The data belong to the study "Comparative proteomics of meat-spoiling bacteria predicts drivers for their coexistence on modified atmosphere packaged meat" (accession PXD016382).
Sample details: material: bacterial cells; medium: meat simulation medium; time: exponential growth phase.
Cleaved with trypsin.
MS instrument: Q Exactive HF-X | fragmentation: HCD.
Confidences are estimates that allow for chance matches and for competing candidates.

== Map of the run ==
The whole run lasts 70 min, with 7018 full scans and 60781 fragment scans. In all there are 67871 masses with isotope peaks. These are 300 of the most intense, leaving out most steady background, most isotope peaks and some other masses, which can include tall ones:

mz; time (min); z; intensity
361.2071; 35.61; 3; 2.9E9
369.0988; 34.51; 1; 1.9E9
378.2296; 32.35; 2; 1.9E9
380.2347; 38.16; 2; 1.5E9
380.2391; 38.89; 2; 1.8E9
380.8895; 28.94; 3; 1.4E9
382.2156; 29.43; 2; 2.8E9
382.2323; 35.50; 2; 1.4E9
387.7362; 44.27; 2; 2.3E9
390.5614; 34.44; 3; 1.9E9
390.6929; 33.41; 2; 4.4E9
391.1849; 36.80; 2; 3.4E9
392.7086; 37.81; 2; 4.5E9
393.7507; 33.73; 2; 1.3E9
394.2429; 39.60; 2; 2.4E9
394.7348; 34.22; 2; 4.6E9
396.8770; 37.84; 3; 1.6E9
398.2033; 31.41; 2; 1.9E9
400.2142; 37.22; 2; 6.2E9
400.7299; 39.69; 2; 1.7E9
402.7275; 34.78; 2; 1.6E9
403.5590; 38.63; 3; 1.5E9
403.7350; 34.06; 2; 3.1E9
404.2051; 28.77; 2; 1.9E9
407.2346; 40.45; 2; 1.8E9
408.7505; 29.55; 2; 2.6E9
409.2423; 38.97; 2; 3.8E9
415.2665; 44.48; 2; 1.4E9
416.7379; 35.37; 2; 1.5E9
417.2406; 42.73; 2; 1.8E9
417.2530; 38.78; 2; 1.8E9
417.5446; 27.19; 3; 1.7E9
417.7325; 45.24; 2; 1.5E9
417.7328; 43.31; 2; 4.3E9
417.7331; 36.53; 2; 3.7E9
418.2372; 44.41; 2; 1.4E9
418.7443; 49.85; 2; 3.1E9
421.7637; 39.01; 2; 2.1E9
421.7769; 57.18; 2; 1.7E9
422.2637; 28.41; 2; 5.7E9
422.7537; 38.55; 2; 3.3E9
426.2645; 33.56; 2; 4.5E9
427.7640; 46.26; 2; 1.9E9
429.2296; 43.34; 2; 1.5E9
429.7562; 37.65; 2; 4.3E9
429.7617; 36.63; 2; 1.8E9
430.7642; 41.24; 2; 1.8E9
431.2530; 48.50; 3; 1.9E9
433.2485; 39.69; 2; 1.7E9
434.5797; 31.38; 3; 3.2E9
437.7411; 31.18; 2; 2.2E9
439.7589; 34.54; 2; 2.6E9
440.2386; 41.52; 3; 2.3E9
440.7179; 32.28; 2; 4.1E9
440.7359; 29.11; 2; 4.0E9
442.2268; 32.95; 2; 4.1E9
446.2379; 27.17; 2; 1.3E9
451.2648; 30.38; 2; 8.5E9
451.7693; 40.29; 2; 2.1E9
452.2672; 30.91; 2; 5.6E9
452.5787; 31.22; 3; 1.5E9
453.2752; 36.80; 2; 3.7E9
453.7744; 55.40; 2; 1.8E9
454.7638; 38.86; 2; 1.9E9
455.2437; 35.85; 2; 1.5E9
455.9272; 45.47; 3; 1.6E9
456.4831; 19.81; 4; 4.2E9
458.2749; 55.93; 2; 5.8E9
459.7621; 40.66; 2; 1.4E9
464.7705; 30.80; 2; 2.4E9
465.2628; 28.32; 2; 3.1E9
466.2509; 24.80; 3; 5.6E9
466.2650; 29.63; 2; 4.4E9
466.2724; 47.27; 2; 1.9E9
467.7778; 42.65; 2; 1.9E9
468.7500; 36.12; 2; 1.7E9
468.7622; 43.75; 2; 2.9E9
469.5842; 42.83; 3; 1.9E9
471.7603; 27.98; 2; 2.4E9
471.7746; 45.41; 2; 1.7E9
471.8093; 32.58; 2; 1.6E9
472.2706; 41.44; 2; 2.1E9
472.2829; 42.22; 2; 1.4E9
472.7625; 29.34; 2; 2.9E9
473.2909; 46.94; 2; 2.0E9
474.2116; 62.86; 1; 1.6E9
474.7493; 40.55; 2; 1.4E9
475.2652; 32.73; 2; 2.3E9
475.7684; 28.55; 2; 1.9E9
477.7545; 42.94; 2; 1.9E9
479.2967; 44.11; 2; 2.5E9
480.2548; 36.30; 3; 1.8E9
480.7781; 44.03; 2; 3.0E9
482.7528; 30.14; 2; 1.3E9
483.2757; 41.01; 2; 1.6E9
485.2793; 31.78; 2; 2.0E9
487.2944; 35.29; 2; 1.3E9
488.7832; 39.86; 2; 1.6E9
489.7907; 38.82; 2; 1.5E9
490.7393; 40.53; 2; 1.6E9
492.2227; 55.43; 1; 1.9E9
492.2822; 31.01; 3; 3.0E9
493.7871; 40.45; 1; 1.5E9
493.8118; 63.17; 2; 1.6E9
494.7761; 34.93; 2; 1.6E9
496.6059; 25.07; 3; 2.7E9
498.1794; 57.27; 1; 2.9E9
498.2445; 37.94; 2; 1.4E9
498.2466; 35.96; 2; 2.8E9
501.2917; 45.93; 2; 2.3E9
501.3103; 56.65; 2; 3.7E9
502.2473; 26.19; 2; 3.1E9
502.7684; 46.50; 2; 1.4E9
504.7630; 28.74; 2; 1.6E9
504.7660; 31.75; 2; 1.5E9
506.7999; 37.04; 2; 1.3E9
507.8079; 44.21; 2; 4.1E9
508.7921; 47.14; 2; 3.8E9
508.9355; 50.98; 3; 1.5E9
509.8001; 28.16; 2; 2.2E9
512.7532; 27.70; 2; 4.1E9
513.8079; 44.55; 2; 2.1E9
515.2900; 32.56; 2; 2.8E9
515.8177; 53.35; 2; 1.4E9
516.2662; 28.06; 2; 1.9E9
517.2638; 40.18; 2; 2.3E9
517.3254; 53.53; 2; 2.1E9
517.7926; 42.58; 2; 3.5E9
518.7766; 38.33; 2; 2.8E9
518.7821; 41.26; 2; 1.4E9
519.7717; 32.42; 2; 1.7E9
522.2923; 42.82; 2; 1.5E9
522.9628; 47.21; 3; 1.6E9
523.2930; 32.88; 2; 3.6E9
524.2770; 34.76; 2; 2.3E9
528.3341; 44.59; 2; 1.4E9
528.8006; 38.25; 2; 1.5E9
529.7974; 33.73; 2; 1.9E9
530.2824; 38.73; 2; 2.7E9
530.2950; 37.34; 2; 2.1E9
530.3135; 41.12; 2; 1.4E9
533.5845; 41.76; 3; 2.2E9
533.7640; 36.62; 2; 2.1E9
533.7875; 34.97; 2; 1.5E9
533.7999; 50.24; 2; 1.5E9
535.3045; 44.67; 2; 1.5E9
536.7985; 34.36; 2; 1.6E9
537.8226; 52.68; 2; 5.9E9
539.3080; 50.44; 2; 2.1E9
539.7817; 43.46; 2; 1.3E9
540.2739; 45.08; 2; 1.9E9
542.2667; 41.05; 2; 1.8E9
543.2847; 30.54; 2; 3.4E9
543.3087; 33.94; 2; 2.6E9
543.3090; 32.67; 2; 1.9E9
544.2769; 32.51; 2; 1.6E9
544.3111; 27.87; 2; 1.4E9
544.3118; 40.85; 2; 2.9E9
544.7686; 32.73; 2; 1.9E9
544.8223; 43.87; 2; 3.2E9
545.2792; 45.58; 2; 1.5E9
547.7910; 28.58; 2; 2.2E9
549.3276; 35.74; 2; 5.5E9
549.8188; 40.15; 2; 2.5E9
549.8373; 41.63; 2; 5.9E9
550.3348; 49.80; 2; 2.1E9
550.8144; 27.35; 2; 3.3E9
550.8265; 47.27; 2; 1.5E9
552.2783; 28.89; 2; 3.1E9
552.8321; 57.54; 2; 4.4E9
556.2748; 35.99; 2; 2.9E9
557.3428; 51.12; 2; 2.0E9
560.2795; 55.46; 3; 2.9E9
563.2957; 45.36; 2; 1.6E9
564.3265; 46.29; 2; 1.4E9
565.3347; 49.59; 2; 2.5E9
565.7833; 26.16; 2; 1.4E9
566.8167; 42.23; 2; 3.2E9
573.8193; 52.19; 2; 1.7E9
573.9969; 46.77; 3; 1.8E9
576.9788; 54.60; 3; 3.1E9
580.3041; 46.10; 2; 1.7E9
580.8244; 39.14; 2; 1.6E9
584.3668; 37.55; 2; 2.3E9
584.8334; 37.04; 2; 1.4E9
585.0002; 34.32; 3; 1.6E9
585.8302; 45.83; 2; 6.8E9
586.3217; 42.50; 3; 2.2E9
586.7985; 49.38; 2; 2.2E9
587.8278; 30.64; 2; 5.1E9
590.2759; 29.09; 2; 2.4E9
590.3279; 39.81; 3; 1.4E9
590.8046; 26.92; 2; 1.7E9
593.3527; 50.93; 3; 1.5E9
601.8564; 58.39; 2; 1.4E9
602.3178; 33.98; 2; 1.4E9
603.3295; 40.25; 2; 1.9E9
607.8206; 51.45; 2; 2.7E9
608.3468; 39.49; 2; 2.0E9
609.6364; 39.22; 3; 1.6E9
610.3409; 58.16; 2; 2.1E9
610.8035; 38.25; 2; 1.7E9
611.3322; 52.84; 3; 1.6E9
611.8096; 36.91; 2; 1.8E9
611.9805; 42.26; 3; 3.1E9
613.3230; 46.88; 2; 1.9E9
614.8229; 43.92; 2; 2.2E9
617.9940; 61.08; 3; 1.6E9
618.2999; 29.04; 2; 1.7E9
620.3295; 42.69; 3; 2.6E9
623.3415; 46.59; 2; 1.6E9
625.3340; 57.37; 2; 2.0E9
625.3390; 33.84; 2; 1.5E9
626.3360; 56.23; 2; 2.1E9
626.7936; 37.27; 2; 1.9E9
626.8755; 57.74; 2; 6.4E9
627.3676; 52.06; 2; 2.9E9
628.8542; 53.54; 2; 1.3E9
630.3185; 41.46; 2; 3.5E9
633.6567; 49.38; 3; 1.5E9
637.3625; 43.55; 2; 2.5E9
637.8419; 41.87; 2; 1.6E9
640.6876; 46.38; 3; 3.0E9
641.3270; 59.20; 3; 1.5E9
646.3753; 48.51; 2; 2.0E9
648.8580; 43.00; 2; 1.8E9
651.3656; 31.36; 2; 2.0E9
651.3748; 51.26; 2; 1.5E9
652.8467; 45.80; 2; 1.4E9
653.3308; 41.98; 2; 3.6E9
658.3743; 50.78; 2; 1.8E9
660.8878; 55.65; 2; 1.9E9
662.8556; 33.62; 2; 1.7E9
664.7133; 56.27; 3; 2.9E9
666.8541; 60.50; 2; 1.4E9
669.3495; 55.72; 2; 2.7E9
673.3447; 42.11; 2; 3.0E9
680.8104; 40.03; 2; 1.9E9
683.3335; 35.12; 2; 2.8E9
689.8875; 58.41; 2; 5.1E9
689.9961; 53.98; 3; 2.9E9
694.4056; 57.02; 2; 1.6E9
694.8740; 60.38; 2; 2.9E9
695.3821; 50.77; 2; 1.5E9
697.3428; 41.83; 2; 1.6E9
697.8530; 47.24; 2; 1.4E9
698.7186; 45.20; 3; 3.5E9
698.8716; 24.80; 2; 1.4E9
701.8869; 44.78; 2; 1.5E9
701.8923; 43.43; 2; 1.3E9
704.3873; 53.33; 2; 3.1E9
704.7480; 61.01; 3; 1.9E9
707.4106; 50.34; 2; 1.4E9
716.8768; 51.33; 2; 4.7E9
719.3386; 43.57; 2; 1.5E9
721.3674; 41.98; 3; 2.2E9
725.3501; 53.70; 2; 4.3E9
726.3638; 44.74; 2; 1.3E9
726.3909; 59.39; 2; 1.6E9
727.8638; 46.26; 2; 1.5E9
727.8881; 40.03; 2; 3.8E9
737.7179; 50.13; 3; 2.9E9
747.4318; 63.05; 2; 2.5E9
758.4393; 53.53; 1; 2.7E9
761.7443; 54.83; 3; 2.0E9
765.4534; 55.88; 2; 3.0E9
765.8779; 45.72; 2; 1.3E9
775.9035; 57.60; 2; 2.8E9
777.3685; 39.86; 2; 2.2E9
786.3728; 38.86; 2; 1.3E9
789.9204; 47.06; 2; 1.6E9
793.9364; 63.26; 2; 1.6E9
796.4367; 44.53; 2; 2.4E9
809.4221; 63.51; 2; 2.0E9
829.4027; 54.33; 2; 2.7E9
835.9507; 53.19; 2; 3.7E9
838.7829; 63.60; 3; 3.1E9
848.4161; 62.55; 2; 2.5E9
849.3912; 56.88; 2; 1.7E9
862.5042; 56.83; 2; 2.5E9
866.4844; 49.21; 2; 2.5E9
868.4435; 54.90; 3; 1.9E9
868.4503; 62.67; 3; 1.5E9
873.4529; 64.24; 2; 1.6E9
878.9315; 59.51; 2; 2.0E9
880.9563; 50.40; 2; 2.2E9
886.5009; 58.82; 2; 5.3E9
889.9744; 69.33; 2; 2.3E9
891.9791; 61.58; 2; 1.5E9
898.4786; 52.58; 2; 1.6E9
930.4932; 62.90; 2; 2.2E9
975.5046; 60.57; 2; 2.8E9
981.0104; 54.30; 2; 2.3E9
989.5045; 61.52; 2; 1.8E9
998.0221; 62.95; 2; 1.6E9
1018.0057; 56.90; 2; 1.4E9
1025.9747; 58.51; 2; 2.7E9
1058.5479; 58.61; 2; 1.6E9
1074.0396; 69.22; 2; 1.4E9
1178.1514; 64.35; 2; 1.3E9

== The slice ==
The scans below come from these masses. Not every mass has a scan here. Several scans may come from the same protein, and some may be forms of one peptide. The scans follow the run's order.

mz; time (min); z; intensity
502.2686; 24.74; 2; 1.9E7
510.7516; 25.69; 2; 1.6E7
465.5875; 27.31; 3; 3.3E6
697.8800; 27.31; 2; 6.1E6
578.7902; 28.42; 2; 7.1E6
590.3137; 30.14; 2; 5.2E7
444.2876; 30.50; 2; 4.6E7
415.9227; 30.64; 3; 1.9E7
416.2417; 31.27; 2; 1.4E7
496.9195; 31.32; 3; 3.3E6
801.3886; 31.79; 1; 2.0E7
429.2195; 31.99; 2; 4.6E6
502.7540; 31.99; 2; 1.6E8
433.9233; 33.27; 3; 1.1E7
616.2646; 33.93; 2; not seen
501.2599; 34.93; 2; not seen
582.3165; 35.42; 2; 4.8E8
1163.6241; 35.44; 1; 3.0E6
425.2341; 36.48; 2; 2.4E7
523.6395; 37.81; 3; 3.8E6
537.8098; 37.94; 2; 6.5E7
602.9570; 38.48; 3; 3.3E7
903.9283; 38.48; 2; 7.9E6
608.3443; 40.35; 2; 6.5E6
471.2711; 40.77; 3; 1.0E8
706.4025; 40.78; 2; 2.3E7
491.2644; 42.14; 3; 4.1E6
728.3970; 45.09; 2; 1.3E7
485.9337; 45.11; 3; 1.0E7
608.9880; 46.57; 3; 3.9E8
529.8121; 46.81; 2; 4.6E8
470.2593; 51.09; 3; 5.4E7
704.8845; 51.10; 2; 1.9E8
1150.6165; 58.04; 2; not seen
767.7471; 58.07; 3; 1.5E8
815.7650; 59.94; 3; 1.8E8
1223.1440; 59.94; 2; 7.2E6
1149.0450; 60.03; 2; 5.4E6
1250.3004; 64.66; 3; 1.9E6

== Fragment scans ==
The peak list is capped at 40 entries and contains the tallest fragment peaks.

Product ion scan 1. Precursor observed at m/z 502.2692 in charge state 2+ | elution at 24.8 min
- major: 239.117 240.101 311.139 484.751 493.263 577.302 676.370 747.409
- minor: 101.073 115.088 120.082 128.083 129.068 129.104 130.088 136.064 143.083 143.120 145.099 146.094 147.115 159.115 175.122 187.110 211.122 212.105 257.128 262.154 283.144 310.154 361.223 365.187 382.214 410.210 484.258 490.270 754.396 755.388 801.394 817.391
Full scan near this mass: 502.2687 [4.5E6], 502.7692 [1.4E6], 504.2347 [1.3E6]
Peak assignments:
y1 +R	175.122
y2 +S	262.154
y3 +V	361.223
y4 +E	490.270
y5 +S	577.302
y6 +V	676.370
y7 +A	747.409
b2 +QQ	257.128
b2-H2O	239.117
b2-NH3	240.101
b3-H2O	310.154
b3-NH3	311.139
b4-NH3	410.210
a1	101.073
p-H2O²⁺	493.263
int. VS-CO	159.115
int. VS	187.110
Suggested sequence: QQAVSEVSR, probability 99%
Protein: Replicative DNA helicase (dnaB, A0A9Q3SW15)

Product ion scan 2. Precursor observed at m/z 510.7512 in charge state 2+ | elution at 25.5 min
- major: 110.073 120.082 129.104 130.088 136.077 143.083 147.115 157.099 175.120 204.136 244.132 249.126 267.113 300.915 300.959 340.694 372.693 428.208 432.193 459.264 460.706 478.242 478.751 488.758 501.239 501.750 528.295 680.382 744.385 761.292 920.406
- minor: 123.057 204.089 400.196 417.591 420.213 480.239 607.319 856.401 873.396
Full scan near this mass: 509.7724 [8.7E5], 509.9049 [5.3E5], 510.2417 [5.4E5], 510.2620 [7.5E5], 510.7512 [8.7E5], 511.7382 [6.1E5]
Peak assignments:
y1 +K	147.115
y5	607.319
y6 +H	744.385
y6²⁺	372.693
y7 +E	873.396
b6	761.292
y1-H2O	129.104
y1-NH3	130.088
y7-NH3	856.401
y7-H2O²⁺	428.208
a2	249.126
p-H2O²⁺	501.750
imm(H)	110.073
imm(F)	120.082
Suggested sequence: FEHEMSIK, probability 60%; else FEHEM[+15.9949]AIK, probability 25%

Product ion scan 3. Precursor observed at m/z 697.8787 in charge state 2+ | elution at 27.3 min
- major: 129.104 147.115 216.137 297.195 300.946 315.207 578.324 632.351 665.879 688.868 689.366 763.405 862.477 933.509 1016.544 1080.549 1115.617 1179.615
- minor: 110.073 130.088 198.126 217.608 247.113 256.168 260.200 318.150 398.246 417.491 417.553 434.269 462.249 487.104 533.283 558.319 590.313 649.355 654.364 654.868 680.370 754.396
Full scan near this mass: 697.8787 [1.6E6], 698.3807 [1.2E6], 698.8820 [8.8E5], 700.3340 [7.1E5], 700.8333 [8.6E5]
Peak assignments:
y1 +K	147.115
y2 +L	260.200
y4 +SS	434.269
y6 +GS	578.324
y7 +A	649.355
y8 +N	763.405
y9 +V	862.477
y10 +A	933.509
y11 +M[+15.9949]	1080.549
y12 +V	1179.615
y12²⁺	590.313
y13²⁺ +K	654.364
b2 +SK	216.137
b3 +V	315.207
b4 +M[+15.9949]	462.249
b5 +A	533.283
b6 +V	632.351
y1-H2O	129.104
y1-NH3	130.088
y11-CH4SO	1016.544
y12-CH4SO	1115.617
b2-H2O	198.126
b3-H2O	297.195
b4-CH4SO	398.246
p-CH4SO²⁺	665.879
p-H2O²⁺	688.868
p-NH3²⁺	689.366
int. VM[+15.9949]	247.113
int. VM[+15.9949]A	318.150
y13²⁺ isotope	654.868
Suggested sequence: SKVM[+15.9949]AVNAGSSSLK, probability 99%
Protein: Acetate kinase (ackA, A0AB35G0G8)

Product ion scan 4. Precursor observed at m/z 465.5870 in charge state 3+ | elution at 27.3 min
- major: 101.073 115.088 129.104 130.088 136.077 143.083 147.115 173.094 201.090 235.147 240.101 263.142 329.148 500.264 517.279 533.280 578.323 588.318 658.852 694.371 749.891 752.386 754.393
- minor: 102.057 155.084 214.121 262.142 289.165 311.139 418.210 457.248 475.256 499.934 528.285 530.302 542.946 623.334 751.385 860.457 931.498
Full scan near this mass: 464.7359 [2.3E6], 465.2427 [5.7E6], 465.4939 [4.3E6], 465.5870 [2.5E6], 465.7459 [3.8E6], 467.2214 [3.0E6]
Same neutral mass as scan 3, at another charge and at about the same time. Shared peaks include scan 3's b5, y1 and y6.
Peak assignments:
y1 +K	147.115
y6	578.323
b5	533.280
y1-NH3	130.088
Suggested sequence: SKVM[+15.9949]AVNAGSSSLK, probability 60%
Protein: Acetate kinase (ackA, A0AB35G0G8), if the peptide is right

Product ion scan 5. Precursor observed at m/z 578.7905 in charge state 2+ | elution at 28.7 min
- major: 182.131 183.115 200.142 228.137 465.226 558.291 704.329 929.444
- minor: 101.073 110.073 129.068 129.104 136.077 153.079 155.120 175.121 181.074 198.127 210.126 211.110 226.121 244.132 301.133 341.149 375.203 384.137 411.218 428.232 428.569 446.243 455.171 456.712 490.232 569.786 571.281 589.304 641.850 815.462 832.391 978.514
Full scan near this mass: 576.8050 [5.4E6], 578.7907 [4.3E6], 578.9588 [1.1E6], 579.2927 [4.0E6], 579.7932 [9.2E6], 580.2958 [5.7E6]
Peak assignments:
y1 +R	175.121
y3 +AE	375.203
y4 +D	490.232
y5 +V	589.304
y6 +D	704.329
y7 +Q	832.391
y8 +P	929.444
y8²⁺	465.226
b2 +QV	228.137
y8-NH3²⁺	456.712
b2-H2O	210.126
b2-NH3	211.110
a1	101.073
a2	200.142
p-H2O²⁺	569.786
int. PQ-CO	198.127
int. PQ	226.121
int. PQD	341.149
Suggested sequence: QVPQDVDAER, probability 99%
Protein: Replicative DNA helicase (dnaB, A0A9Q3SW15)

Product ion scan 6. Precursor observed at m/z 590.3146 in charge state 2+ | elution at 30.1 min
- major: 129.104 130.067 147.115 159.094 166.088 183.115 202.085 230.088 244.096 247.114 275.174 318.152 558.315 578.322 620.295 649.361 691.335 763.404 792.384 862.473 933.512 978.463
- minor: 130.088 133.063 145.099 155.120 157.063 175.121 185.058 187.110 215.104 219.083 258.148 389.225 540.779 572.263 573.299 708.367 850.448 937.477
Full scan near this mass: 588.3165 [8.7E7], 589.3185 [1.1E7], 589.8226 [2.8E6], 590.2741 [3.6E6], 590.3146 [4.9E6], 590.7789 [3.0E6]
Compared with scan 3, this peptide measures about 215.13 Da lighter. The peaks in common include that scan's y1, y6, y7, y8, y9 and y10. Moved by the same mass: that scan's b4 to 247.114 (b2 here), b5 to 318.152 (b3 here).
Peak assignments:
y1 +K	147.115
y6	578.322
y7 +A	649.361
y8 +N	763.404
y9 +V	862.473
y10 +A	933.512
y11²⁺ +M[+15.9949]	540.779
b2 +VM[+15.9949]	247.114
b3 +A	318.152
y1-H2O	129.104
y1-NH3	130.088
b2-CH4SO	183.115
p-CH4SO²⁺	558.315
int. M[+15.9949]A	219.083
Suggested sequence: VM[+15.9949]AVNAGSSSLK, probability 99%
Protein: Acetate kinase (ackA, A0AB35G0G8)

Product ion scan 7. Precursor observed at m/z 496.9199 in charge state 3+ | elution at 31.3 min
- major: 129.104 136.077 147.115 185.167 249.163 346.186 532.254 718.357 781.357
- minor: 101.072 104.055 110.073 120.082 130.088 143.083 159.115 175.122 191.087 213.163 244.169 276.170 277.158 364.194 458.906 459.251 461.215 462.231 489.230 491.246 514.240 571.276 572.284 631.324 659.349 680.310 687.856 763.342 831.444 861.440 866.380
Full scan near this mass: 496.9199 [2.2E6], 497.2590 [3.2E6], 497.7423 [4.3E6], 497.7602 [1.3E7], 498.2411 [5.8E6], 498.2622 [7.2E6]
Peak assignments:
y1 +K	147.115
y12²⁺	687.856
b9²⁺	514.240
y1-NH3	130.088
p-NH3³⁺	491.246
imm(Q)	101.072
imm(M)	104.055
imm(H)	110.073
imm(F)	120.082
Suggested sequence: NGGQKFEHEMAIK, probability 90%
Protein: Acetate kinase (ackA, A0AB35G0G8)

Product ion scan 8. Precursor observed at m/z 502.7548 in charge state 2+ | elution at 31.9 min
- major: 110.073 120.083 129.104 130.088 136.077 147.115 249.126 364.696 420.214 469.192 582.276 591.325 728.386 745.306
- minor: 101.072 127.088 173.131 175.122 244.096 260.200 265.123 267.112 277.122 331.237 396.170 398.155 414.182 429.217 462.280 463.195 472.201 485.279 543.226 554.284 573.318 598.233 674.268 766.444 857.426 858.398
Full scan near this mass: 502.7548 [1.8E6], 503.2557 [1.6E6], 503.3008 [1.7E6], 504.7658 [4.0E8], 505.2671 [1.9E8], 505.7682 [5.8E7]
Peak assignments:
y1 +K	147.115
y2 +I	260.200
y3 +A	331.237
y4 +M	462.280
y5 +E	591.325
y6 +H	728.386
y6²⁺	364.696
y7 +E	857.426
y7²⁺	429.217
b2 +FE	277.122
b3 +H	414.182
b4 +E	543.226
b5 +M	674.268
b6 +A	745.306
b7 +I	858.398
y1-H2O	129.104
y1-NH3	130.088
y5-H2O	573.318
y7-H2O²⁺	420.214
b3-H2O	396.170
a2	249.126
int. EH	267.112
int. HEM	398.155
int. HEMA	469.192
imm(H)	110.073
imm(F)	120.083
Suggested sequence: FEHEMAIK, probability 99%
Protein: Acetate kinase (ackA, A0AB35G0G8)

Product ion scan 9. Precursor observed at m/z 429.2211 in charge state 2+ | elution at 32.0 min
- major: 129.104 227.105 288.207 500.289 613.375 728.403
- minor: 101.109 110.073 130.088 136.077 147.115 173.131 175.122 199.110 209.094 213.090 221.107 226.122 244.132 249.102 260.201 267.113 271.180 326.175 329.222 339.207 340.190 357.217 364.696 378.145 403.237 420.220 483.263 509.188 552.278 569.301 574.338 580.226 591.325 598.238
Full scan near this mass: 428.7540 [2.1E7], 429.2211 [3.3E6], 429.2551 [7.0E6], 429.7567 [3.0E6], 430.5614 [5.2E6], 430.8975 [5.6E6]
Compared with scan 8, this peptide measures about 147.07 Da lighter. The two peak together, so the shorter may have broken off the longer in the ion source. Recurring here: scan 8's y1, y2, y5 and y6²⁺. Shifted by that mass: scan 8's b3 to 267.113 (b2 here), b6 to 598.238 (b5 here).
Peak assignments:
y1 +K	147.115
y2 +I	260.201
y5 +EMA	591.325
y6²⁺ +H	364.696
b2 +EH	267.113
b5 +EMA	598.238
y1-H2O	129.104
y1-NH3	130.088
b2-H2O	249.102
b3-H2O	378.145
b4-H2O	509.188
b5-H2O	580.226
imm(K)	101.109
imm(H)	110.073
Suggested sequence: EHEMAIK, probability 99%
Protein: Acetate kinase (ackA, A0AB35G0G8)

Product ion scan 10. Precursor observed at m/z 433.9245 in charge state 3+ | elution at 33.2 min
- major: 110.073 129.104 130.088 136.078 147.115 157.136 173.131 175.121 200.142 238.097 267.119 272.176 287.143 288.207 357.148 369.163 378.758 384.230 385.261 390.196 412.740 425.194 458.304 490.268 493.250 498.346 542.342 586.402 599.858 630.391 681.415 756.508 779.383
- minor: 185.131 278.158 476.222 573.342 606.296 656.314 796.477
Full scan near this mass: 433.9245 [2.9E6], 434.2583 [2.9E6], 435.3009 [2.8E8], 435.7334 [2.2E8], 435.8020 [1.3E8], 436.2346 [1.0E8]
Peak assignments:
y1 +R	175.121
y2 +L	288.207
y4 +SD	490.268
y9²⁺	542.342
y10²⁺ +D	599.858
Suggested sequence: TDKRPVLSDLR, probability 99%
Protein: Replicative DNA helicase (dnaB, A0A9Q3SW15)

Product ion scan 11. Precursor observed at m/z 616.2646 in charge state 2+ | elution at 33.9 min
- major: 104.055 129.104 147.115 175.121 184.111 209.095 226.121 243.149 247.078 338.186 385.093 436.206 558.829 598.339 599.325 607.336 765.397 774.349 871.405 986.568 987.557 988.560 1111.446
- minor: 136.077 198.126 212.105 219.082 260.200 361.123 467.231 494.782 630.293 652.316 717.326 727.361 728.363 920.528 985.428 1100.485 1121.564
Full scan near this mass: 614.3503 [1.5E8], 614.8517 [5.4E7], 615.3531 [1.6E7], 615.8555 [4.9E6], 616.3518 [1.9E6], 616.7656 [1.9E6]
Peak assignments:
y1 +R	175.121
y2 +Y	338.186
y3 +E	467.231
y4 +Y	630.293
y5 +S	717.326
y6 +G	774.349
y7 +P	871.405
y7²⁺	436.206
y9 +DN	1100.485
b2 +MD	247.078
b3 +N	361.123
a2	219.082
imm(M)	104.055
imm(Y)	136.077
Suggested sequence: MDNPGSYEYR, probability 99%
Protein: Replicative DNA helicase (dnaB, A0A9Q3SW15)

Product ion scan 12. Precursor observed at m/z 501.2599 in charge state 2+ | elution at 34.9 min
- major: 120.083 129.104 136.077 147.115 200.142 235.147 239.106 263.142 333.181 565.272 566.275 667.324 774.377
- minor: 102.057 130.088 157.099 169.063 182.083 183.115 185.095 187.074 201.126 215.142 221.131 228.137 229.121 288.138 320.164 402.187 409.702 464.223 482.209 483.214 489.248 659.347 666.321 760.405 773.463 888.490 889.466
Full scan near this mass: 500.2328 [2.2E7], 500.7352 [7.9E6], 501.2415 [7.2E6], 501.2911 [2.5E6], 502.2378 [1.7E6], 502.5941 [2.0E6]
Peak assignments:
y4	489.248
y6 +GL	659.347
y7 +D	774.377
b2 +NL	228.137
a2	200.142
imm(E)	102.057
Suggested sequence: NLDGLAENR, probability 90%
Protein: Replicative DNA helicase (dnaB, A0A9Q3SW15)

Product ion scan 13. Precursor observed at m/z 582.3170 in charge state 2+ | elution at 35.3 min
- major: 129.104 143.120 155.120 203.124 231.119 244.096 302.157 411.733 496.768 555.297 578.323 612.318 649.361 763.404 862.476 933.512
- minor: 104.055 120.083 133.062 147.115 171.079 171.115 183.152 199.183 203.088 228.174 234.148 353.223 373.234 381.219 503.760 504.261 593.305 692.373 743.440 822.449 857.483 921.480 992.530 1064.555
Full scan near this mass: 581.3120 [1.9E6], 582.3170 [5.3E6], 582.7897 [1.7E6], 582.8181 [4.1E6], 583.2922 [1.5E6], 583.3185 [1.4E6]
Relative to scan 6, the neutral mass is about 16.00 Da lighter. Shared peaks include scan 6's y1, y6, y7, y8, y9 and y10. Shifted by that mass: that scan's b2 to 231.119, b3 to 302.157.
Peak assignments:
y1 +K	147.115
y6	578.323
y7 +A	649.361
y8 +N	763.404
y9 +V	862.476
y10 +A	933.512
y11 +M	1064.555
b2 +VM	231.119
b3 +A	302.157
y1-H2O	129.104
a2	203.124
int. AV-CO	143.120
int. AV	171.115
int. MA	203.088
imm(M)	104.055
Suggested sequence: VMAVNAGSSSLK, probability 99%
Protein: Acetate kinase (ackA, A0AB35G0G8)

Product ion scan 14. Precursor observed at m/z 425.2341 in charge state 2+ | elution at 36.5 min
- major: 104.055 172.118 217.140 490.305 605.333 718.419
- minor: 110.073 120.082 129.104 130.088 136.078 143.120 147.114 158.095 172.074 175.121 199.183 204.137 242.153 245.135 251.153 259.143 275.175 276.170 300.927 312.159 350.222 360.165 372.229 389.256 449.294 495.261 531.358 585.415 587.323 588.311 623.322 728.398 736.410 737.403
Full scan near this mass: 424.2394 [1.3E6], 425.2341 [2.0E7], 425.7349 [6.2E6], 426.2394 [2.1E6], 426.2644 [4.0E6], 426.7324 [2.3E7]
Peak assignments:
y1 +R	175.121
y2 +T	276.170
y3 +L	389.256
y4 +T	490.305
y5 +D	605.333
y6 +I	718.419
b2 +MI	245.135
b3 +D	360.165
y1-NH3	158.095
y2-NH3	259.143
y3-NH3	372.229
y5-H2O	587.323
y5-NH3	588.311
a2	217.140
imm(M)	104.055
Suggested sequence: MIDTLTR, probability 99%
Protein: Replicative DNA helicase (dnaB, A0A9Q3SW15)

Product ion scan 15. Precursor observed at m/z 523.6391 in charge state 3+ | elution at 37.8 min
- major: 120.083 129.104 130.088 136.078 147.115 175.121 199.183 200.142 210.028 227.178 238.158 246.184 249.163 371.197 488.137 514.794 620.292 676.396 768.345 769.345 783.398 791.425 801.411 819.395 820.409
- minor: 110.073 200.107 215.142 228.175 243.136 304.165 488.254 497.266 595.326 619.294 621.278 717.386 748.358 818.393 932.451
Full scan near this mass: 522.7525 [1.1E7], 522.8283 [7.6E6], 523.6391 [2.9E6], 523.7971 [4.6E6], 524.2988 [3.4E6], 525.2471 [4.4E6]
Peak assignments:
y1 +K	147.115
b9²⁺	497.266
y1-NH3	130.088
b9-H2O²⁺	488.254
b11-H2O²⁺	595.326
imm(H)	110.073
Suggested sequence: RLIGTEEGHITLTK isolated at M+1, probability 45%
Protein: Acetate kinase (ackA, A0AB35G0G8), if the peptide is right

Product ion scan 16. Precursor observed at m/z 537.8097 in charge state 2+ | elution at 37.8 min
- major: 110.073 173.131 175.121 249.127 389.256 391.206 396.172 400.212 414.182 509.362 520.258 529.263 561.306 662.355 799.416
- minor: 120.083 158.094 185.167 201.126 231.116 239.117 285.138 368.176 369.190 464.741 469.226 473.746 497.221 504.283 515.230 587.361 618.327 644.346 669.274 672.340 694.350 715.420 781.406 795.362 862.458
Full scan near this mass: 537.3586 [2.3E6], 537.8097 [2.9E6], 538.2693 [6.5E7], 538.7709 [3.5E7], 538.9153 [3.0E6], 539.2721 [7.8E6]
Peak assignments:
y1 +R	175.121
y5	587.361
y6 +Q	715.420
y7 +M[+15.9949]	862.458
y1-NH3	158.094
y3-NH3	400.212
a2	185.167
Suggested sequence: VLM[+15.9949]QGIIER, probability 90%
Protein: Acetate kinase (ackA, A0AB35G0G8)

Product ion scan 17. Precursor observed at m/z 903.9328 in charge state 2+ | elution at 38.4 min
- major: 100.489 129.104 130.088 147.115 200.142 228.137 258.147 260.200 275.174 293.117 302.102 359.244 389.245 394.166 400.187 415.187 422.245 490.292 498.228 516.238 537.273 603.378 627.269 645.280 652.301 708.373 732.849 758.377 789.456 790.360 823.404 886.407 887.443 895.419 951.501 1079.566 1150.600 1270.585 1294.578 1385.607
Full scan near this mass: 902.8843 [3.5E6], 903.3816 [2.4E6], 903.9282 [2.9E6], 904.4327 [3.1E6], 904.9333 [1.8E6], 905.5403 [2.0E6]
Peak assignments:
y1 +K	147.115
y2 +Q	275.174
y3 +F	422.245
y4 +D	537.273
y5 +D	652.301
y11	1294.578
y13²⁺ +GL	732.849
y14²⁺ +D	790.360
b2 +NL	228.137
b4 +DG	400.187
b12	1270.585
b13 +D	1385.607
y1-H2O	129.104
y1-NH3	130.088
y2-NH3	258.147
a2	200.142
p-NH3²⁺	895.419
Suggested sequence: NLDGLAENRGDDDFQK, probability 99%
Protein: Replicative DNA helicase (dnaB, A0A9Q3SW15)

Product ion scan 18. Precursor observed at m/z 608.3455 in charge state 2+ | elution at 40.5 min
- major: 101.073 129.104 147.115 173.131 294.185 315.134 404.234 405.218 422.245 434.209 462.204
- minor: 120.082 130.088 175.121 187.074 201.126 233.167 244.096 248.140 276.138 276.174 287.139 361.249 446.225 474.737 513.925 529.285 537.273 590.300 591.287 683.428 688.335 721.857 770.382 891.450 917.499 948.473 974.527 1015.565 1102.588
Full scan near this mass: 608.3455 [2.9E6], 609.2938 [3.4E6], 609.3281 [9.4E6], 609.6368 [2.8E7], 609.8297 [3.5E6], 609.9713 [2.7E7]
Peak assignments:
y1 +K	147.115
y3 +TI	361.249
y8	917.499
y10 +GQ	1102.588
y1-H2O	129.104
y1-NH3	130.088
Suggested sequence: IGQENAEITIK, probability 90%
Protein: Acetate kinase (ackA, A0AB35G0G8)

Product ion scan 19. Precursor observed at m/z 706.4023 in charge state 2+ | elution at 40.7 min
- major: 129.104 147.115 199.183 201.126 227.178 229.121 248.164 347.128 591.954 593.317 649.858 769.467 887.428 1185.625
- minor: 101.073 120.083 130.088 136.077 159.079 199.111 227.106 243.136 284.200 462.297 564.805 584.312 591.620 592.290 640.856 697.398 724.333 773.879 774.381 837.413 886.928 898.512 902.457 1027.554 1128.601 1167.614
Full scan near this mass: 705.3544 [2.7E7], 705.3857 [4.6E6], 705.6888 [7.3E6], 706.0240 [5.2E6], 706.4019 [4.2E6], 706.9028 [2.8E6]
Peak assignments:
y1 +K	147.115
y2 +T	248.164
y4 +TL	462.297
y7 +GHI	769.467
y8 +E	898.512
y9 +E	1027.554
y10 +T	1128.601
y10²⁺	564.805
y11 +G	1185.625
y11²⁺	593.317
y12²⁺ +I	649.858
b2 +LI	227.178
b3 +G	284.200
b8	837.413
y1-H2O	129.104
y1-NH3	130.088
y11-H2O	1167.614
y11-H2O²⁺	584.312
y12-H2O²⁺	640.856
a2	199.183
p-H2O²⁺	697.398
int. GT	159.079
Suggested sequence: LIGTEEGHITLTK, probability 99%
Protein: Acetate kinase (ackA, A0AB35G0G8)

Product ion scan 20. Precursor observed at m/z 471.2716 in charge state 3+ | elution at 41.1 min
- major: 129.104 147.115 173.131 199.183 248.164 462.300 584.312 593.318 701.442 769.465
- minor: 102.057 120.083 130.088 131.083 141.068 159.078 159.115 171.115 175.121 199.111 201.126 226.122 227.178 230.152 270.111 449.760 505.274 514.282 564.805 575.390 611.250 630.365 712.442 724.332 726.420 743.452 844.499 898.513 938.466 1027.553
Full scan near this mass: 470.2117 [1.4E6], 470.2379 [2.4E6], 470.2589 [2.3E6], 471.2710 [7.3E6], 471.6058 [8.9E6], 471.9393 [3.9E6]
The same neutral mass as scan 19, in a different charge state and at about the same time. Shared peaks include scan 19's y1, y2, y4, y7, y8, y9, y10²⁺ and y11²⁺.
Peak assignments:
y1 +K	147.115
y2 +T	248.164
y4 +TL	462.300
y5 +I	575.390
y6 +H	712.442
y7 +G	769.465
y8 +E	898.513
y8²⁺	449.760
y9 +E	1027.553
y9²⁺	514.282
y10²⁺ +T	564.805
y11²⁺ +G	593.318
b2 +LI	227.178
y1-H2O	129.104
y1-NH3	130.088
y2-H2O	230.152
y9-H2O²⁺	505.274
y11-H2O²⁺	584.312
a2	199.183
int. GT-CO	131.083
int. GT-H2O	141.068
int. GT	159.078
int. IG	171.115
imm(E)	102.057
Suggested sequence: LIGTEEGHITLTK, probability 99%
Protein: Acetate kinase (ackA, A0AB35G0G8)

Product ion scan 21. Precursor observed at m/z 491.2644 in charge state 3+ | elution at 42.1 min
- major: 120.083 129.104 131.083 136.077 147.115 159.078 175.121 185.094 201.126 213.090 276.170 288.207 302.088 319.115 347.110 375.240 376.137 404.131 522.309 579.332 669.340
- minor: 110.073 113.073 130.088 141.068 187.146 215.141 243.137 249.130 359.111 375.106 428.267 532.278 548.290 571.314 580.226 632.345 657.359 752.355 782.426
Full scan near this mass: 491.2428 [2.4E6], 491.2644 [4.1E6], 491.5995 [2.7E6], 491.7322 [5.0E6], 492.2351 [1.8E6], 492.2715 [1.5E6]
Peak assignments:
y1 +K	147.115
y9²⁺	571.314
y11²⁺ +AT	657.359
b2 +GT	159.078
y1-H2O	129.104
y1-NH3	130.088
y2-H2O	276.170
b2-H2O	141.068
a2	131.083
imm(F)	120.083
Suggested sequence: GTATLM[+15.9949]FNKPTFK, probability 90%
Protein: Replicative DNA helicase (dnaB, A0A9Q3SW15)

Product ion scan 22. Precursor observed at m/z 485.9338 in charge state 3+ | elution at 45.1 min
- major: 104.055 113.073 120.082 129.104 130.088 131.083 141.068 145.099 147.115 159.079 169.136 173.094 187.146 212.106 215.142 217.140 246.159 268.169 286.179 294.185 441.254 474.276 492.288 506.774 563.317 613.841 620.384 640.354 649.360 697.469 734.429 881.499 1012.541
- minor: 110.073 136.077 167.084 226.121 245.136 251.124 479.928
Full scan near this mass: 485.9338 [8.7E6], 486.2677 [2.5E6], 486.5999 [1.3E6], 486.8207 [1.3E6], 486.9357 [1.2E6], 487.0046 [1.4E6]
Relative to scan 21, this peptide measures about 15.99 Da lighter. The peaks in common include scan 21's b2 and y1. Shifted by that mass, divided by the ion's charge: that scan's y9²⁺ to 563.317, y11²⁺ to 649.360.
Peak assignments:
y1 +K	147.115
y2 +F	294.185
y4 +PT	492.288
y5 +K	620.384
y6 +N	734.429
y7 +F	881.499
y7²⁺	441.254
y8 +M	1012.541
y8²⁺	506.774
y9²⁺ +L	563.317
y10²⁺ +T	613.841
y11²⁺ +A	649.360
b2 +GT	159.079
y1-H2O	129.104
y1-NH3	130.088
y4-H2O	474.276
y11-H2O²⁺	640.354
b2-H2O	141.068
b3-H2O	212.106
a2	131.083
p-H2O³⁺	479.928
int. TA-CO	145.099
int. TA	173.094
int. TL-CO	187.146
int. TL	215.142
int. LM-CO	217.140
int. LM	245.136
int. ATL-H2O	268.169
int. ATL	286.179
imm(M)	104.055
imm(F)	120.082
Suggested sequence: GTATLMFNKPTFK, probability 99%
Protein: Replicative DNA helicase (dnaB, A0A9Q3SW15)

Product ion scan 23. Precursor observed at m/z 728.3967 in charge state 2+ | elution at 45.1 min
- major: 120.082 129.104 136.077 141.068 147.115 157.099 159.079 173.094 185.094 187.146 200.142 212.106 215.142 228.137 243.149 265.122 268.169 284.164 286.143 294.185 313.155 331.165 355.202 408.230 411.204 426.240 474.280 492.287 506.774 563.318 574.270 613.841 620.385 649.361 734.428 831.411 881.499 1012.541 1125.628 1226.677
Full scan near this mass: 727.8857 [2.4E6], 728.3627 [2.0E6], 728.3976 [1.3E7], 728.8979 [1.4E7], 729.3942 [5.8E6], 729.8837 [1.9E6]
Same neutral mass as scan 22, at another charge and at about the same time. Recurring here: that scan's y5, y6, y7, y8, y8²⁺, y9²⁺, y10²⁺ and y11²⁺.
Peak assignments:
y1 +K	147.115
y2 +F	294.185
y4 +PT	492.287
y5 +K	620.385
y6 +N	734.428
y7 +F	881.499
y8 +M	1012.541
y8²⁺	506.774
y9 +L	1125.628
y9²⁺	563.318
y10 +T	1226.677
y10²⁺	613.841
y11²⁺ +A	649.361
b2 +GT	159.079
b4 +AT	331.165
y1-H2O	129.104
y4-H2O	474.280
b2-H2O	141.068
b3-H2O	212.106
b4-H2O	313.155
b5-H2O	426.240
int. TA	173.094
int. TL-CO	187.146
int. TL	215.142
int. NK	243.149
imm(F)	120.082
Suggested sequence: GTATLMFNKPTFK, probability 99%
Protein: Replicative DNA helicase (dnaB, A0A9Q3SW15)

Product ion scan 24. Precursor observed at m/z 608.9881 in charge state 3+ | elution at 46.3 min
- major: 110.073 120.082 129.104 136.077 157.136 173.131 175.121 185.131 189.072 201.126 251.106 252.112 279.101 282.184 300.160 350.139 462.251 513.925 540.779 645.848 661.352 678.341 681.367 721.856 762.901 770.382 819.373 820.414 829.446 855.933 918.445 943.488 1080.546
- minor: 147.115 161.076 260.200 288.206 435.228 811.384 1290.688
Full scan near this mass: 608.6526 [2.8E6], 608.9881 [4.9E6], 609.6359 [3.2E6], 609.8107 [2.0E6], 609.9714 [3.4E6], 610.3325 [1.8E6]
Peak assignments:
y1 +R	175.121
y2 +I	288.206
y6	661.352
y8 +PA	829.446
y9 +N	943.488
y10 +H	1080.546
y10²⁺	540.779
y12 +PL	1290.688
y12²⁺	645.848
y13²⁺ +A	681.367
y14²⁺ +Y	762.901
y15²⁺ +D	820.414
y16²⁺ +A	855.933
b2 +LA	185.131
b3 +D	300.160
a2	157.136
int. MG-CO	161.076
int. MG	189.072
int. DY-CO	251.106
int. HN	252.112
int. DY	279.101
int. APL	282.184
int. ADY	350.139
int. PLHN	462.251
imm(H)	110.073
imm(Y)	136.077
Suggested sequence: LADYAPLHNPANAMGIR isolated at M+1, probability 99%
Protein: Acetate kinase (ackA, A0AB35G0G8)

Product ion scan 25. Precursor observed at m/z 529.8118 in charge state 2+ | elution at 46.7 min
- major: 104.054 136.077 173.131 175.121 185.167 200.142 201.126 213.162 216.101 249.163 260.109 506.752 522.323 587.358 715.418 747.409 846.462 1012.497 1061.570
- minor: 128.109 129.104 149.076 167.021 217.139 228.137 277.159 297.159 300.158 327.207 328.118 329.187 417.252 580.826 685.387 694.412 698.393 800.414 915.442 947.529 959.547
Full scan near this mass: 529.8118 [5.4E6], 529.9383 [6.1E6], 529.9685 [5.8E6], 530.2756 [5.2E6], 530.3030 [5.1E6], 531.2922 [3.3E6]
Relative to scan 16, the neutral mass is about 16.00 Da lighter. The peaks in common include scan 16's y1, y5 and y6. Shifted by that mass: that scan's y7 to 846.462.
Peak assignments:
y1 +R	175.121
y3 +IE	417.252
y5 +GI	587.358
y6 +Q	715.418
y7 +M	846.462
y8 +L	959.547
b2 +VL	213.162
y6-NH3	698.393
a2	185.167
int. MQ	260.109
imm(M)	104.054
Suggested sequence: VLMQGIIER, probability 99%
Protein: Acetate kinase (ackA, A0AB35G0G8)

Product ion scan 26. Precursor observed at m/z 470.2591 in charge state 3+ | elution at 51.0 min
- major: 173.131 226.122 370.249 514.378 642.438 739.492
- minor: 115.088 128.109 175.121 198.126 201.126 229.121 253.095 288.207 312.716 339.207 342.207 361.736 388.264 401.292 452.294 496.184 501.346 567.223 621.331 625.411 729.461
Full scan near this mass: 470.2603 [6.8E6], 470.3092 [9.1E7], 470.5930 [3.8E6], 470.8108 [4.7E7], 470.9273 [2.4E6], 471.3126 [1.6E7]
Peak assignments:
y3 +LQK	388.264
y4 +L	501.346
y6 +DI	729.461
b2 +DH	253.095
b4 +DQ	496.184
b5 +A	567.223
y3-H2O	370.249
Suggested sequence: DHDQAIDILLQK, probability 90%
Protein: Acetate kinase (ackA, A0AB35G0G8)

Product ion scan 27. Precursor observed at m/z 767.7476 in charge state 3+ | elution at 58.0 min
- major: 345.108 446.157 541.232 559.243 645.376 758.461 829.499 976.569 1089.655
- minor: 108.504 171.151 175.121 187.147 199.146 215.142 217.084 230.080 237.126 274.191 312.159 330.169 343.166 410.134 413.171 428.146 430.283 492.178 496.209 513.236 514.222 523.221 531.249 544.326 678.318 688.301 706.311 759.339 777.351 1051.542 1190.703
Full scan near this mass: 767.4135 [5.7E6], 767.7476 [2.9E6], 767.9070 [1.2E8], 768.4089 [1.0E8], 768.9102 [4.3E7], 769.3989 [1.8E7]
Peak assignments: no assignments
Suggested sequence: unassigned

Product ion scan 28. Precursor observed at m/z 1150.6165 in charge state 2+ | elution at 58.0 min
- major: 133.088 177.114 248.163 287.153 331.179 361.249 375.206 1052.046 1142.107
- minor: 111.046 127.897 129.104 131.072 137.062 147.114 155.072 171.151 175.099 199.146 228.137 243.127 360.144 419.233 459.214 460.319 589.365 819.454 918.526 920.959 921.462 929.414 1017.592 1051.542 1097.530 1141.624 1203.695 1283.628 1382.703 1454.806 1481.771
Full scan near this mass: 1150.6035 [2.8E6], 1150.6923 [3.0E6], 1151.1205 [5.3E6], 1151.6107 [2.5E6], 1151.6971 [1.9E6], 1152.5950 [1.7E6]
Peak assignments:
y1 +K	147.114
y2 +T	248.163
y3 +L	361.249
y4 +V	460.319
y5 +E	589.365
y7 +TE	819.454
y8 +V	918.526
y9 +V	1017.592
y11 +SV	1203.695
y13 +NH	1454.806
y19²⁺	1051.542
b2 +VV	199.146
b10	1097.530
b12 +SV	1283.628
b13 +V	1382.703
b14 +V	1481.771
b17²⁺ +TEE	920.959
y1-H2O	129.104
a2	171.151
p-NH3²⁺	1142.107
int. VAG	228.137
int. TEE	360.144
int. VTEE	459.214
b17²⁺ isotope	921.462
y19²⁺ isotope	1052.046
Suggested sequence: VVAGGEWFNHSVVVTEEVLTK, probability 99%
Protein: Acetate kinase (ackA, A0AB35G0G8)

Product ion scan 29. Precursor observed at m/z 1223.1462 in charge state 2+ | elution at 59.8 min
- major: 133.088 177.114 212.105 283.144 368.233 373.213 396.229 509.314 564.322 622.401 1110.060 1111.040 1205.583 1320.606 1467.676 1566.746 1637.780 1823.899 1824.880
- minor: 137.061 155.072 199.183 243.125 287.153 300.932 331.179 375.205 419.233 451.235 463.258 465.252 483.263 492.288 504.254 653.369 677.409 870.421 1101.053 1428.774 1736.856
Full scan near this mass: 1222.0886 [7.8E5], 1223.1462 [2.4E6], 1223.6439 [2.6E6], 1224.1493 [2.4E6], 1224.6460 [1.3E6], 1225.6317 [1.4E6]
Peak assignments:
y3 +PEK	373.213
y4 +M	504.254
y7 +HQT	870.421
y10 +TSF	1205.583
y11 +D	1320.606
y12 +F	1467.676
y13 +V	1566.746
y14 +A	1637.780
y15 +V	1736.856
y16 +S	1823.899
y20²⁺	1110.060
b5	509.314
b6 +L	622.401
y20-H2O²⁺	1101.053
b5-NH3	492.288
a2	199.183
int. PN	212.105
int. PNA	283.144
int. LPNA	396.229
int. PNALS	483.263
Suggested sequence: LLPNALSVAVFDTSFHQTMPEK, probability 99%
Protein: Acetate kinase (ackA, A0AB35G0G8)

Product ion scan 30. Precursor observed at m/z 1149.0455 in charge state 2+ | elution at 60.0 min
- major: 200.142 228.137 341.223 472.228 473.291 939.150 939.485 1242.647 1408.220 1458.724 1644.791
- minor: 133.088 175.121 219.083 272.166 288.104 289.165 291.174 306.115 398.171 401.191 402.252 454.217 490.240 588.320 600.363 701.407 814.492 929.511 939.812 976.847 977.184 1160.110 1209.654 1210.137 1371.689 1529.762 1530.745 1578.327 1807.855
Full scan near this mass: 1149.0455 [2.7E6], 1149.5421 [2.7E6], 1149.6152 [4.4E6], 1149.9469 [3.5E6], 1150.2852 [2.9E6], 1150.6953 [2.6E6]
Peak assignments:
y1 +R	175.121
y2 +N	289.165
y3 +L	402.252
y4 +A	473.291
y5 +D	588.320
y6 +L	701.407
y7 +I	814.492
y8 +D	929.511
y11 +PSE	1242.647
y12 +E	1371.689
y13 +S	1458.724
y14 +A	1529.762
y15 +D	1644.791
y16 +Y	1807.855
b2 +SM	219.083
b3 +S	306.115
b5 +LA	490.240
b3-H2O	288.104
b4-H2O	401.191
b5-H2O	472.228
int. LN-CO	200.142
int. LN	228.137
int. SLA	272.166
Suggested sequence: SMSLAYDASEPSEDILDALNR, probability 99%
Protein: Replicative DNA helicase (dnaB, A0A9Q3SW15)

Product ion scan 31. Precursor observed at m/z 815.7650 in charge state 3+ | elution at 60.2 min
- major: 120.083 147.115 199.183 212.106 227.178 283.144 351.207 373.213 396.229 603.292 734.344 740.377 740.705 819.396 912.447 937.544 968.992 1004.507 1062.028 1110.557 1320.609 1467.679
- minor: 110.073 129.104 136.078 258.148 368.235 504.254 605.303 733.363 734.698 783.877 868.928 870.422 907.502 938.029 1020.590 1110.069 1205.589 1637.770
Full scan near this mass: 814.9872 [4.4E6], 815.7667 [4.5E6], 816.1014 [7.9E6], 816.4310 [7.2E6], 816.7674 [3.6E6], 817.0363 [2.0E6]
Same neutral mass as scan 29, at another charge and at about the same time. Recurring here: that scan's y3, y4, y7, y11, y12 and y14.
Peak assignments:
y1 +K	147.115
y3 +PE	373.213
y4 +M	504.254
y5 +T	605.303
y6 +Q	733.363
y7 +H	870.422
y10²⁺ +TSF	603.292
y11 +D	1320.609
y12 +F	1467.679
y12²⁺	734.344
y13²⁺ +V	783.877
y14 +A	1637.770
y14²⁺	819.396
y15²⁺ +V	868.928
y16²⁺ +S	912.447
y17²⁺ +L	968.992
y18²⁺ +A	1004.507
y20³⁺ +PN	740.377
b2 +LL	227.178
y1-H2O	129.104
y2-H2O	258.148
a2	199.183
int. PN	212.106
int. PNA	283.144
int. LPNA	396.229
imm(H)	110.073
imm(F)	120.083
Suggested sequence: LLPNALSVAVFDTSFHQTMPEK, probability 99%
Protein: Acetate kinase (ackA, A0AB35G0G8)

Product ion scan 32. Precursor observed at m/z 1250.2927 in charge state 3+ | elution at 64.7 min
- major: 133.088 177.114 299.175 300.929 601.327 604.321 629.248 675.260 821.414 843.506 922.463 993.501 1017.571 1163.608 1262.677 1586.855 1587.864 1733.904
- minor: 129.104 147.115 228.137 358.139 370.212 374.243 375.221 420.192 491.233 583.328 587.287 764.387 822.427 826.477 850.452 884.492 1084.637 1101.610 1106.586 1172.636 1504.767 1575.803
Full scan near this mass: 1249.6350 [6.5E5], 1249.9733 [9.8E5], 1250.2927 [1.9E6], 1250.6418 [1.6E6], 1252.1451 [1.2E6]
Peak assignments:
y1 +K	147.115
y5	601.327
y6 +Y	764.387
y7 +G	821.414
y8 +T	922.463
y9 +A	993.501
y10 +L	1106.586
y11 +G	1163.608
y12 +V	1262.677
b7	826.477
b9 +FQ	1101.610
b10 +A	1172.636
b15²⁺	850.452
y1-H2O	129.104
int. NL	228.137
int. ANL	299.175
Suggested sequence: IKDVLQEFQANLDNAVENDN[+0.9840]DVVGLATGYPELDK isolated at M+1, probability 40%; else IKDVLQEFQANLDNAVEN[+0.9840]DNDVVGLATGYPELDK isolated at M+1, probability 35%; else IKDVLQEFQANLDNAVENDNDVVGLATGYPELDK isolated at M+2, probability 10%
Protein: Replicative DNA helicase (dnaB, A0A9Q3SW15)

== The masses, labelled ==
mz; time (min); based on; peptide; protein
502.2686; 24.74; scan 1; QQAVSEVSR; dnaB
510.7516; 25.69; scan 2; FEHEMSIK (uncertain); -
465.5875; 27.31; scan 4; SKVM[+15.9949]AVNAGSSSLK (uncertain); ackA, if the peptide is right
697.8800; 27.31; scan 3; SKVM[+15.9949]AVNAGSSSLK; ackA
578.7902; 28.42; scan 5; QVPQDVDAER; dnaB
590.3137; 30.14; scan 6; VM[+15.9949]AVNAGSSSLK; ackA
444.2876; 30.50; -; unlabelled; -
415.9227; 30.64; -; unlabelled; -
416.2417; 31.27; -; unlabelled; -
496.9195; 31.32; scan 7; NGGQKFEHEMAIK; ackA
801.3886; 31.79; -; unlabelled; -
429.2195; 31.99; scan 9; EHEMAIK; ackA
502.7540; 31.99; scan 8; FEHEMAIK; ackA
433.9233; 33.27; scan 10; TDKRPVLSDLR; dnaB
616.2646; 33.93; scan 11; MDNPGSYEYR; dnaB
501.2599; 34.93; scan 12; NLDGLAENR; dnaB
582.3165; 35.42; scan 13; VMAVNAGSSSLK; ackA
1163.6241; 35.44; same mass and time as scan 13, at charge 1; VMAVNAGSSSLK; ackA
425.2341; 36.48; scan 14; MIDTLTR; dnaB
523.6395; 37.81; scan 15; RLIGTEEGHITLTK isolated at M+1 (only a guess); ackA, if the peptide is right
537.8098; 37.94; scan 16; VLM[+15.9949]QGIIER; ackA
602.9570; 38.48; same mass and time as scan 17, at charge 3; NLDGLAENRGDDDFQK; dnaB
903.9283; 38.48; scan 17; NLDGLAENRGDDDFQK; dnaB
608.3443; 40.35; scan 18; IGQENAEITIK; ackA
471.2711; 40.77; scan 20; LIGTEEGHITLTK; ackA
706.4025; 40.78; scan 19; LIGTEEGHITLTK; ackA
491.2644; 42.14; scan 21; GTATLM[+15.9949]FNKPTFK; dnaB
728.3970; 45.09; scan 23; GTATLMFNKPTFK; dnaB
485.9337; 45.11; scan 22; GTATLMFNKPTFK; dnaB
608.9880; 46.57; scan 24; LADYAPLHNPANAMGIR isolated at M+1; ackA
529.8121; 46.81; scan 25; VLMQGIIER; ackA
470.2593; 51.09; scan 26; DHDQAIDILLQK; ackA
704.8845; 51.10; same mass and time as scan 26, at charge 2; DHDQAIDILLQK; ackA
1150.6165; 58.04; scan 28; VVAGGEWFNHSVVVTEEVLTK; ackA
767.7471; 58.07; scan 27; unlabelled; -
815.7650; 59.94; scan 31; LLPNALSVAVFDTSFHQTMPEK; ackA
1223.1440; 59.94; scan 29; LLPNALSVAVFDTSFHQTMPEK; ackA
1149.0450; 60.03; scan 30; SMSLAYDASEPSEDILDALNR; dnaB
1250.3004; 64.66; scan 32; IKDVLQEFQANLDNAVENDN[+0.9840]DVVGLATGYPELDK isolated at M+1 (uncertain); dnaB

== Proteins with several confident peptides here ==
- Scans 1, 5, 10, 11, 12, 14, 17, 21, 22, 23, 30 and 32: 10 peptides of Replicative DNA helicase (dnaB, A0A9Q3SW15). These scans cover residues 1-20, 123-200, 353-361, 388-398 and 454-466 of its 488 residues.
- Scans 3, 6, 7, 8, 9, 13, 16, 18, 19, 20, 24, 25, 26, 28, 29 and 31: 12 peptides of Acetate kinase (ackA, A0AB35G0G8). These scans cover residues 2-15, 26-45, 55-92, 112-132, 136-152 and 157-178 of its 415 residues. Scans 4 and 15 may belong here too.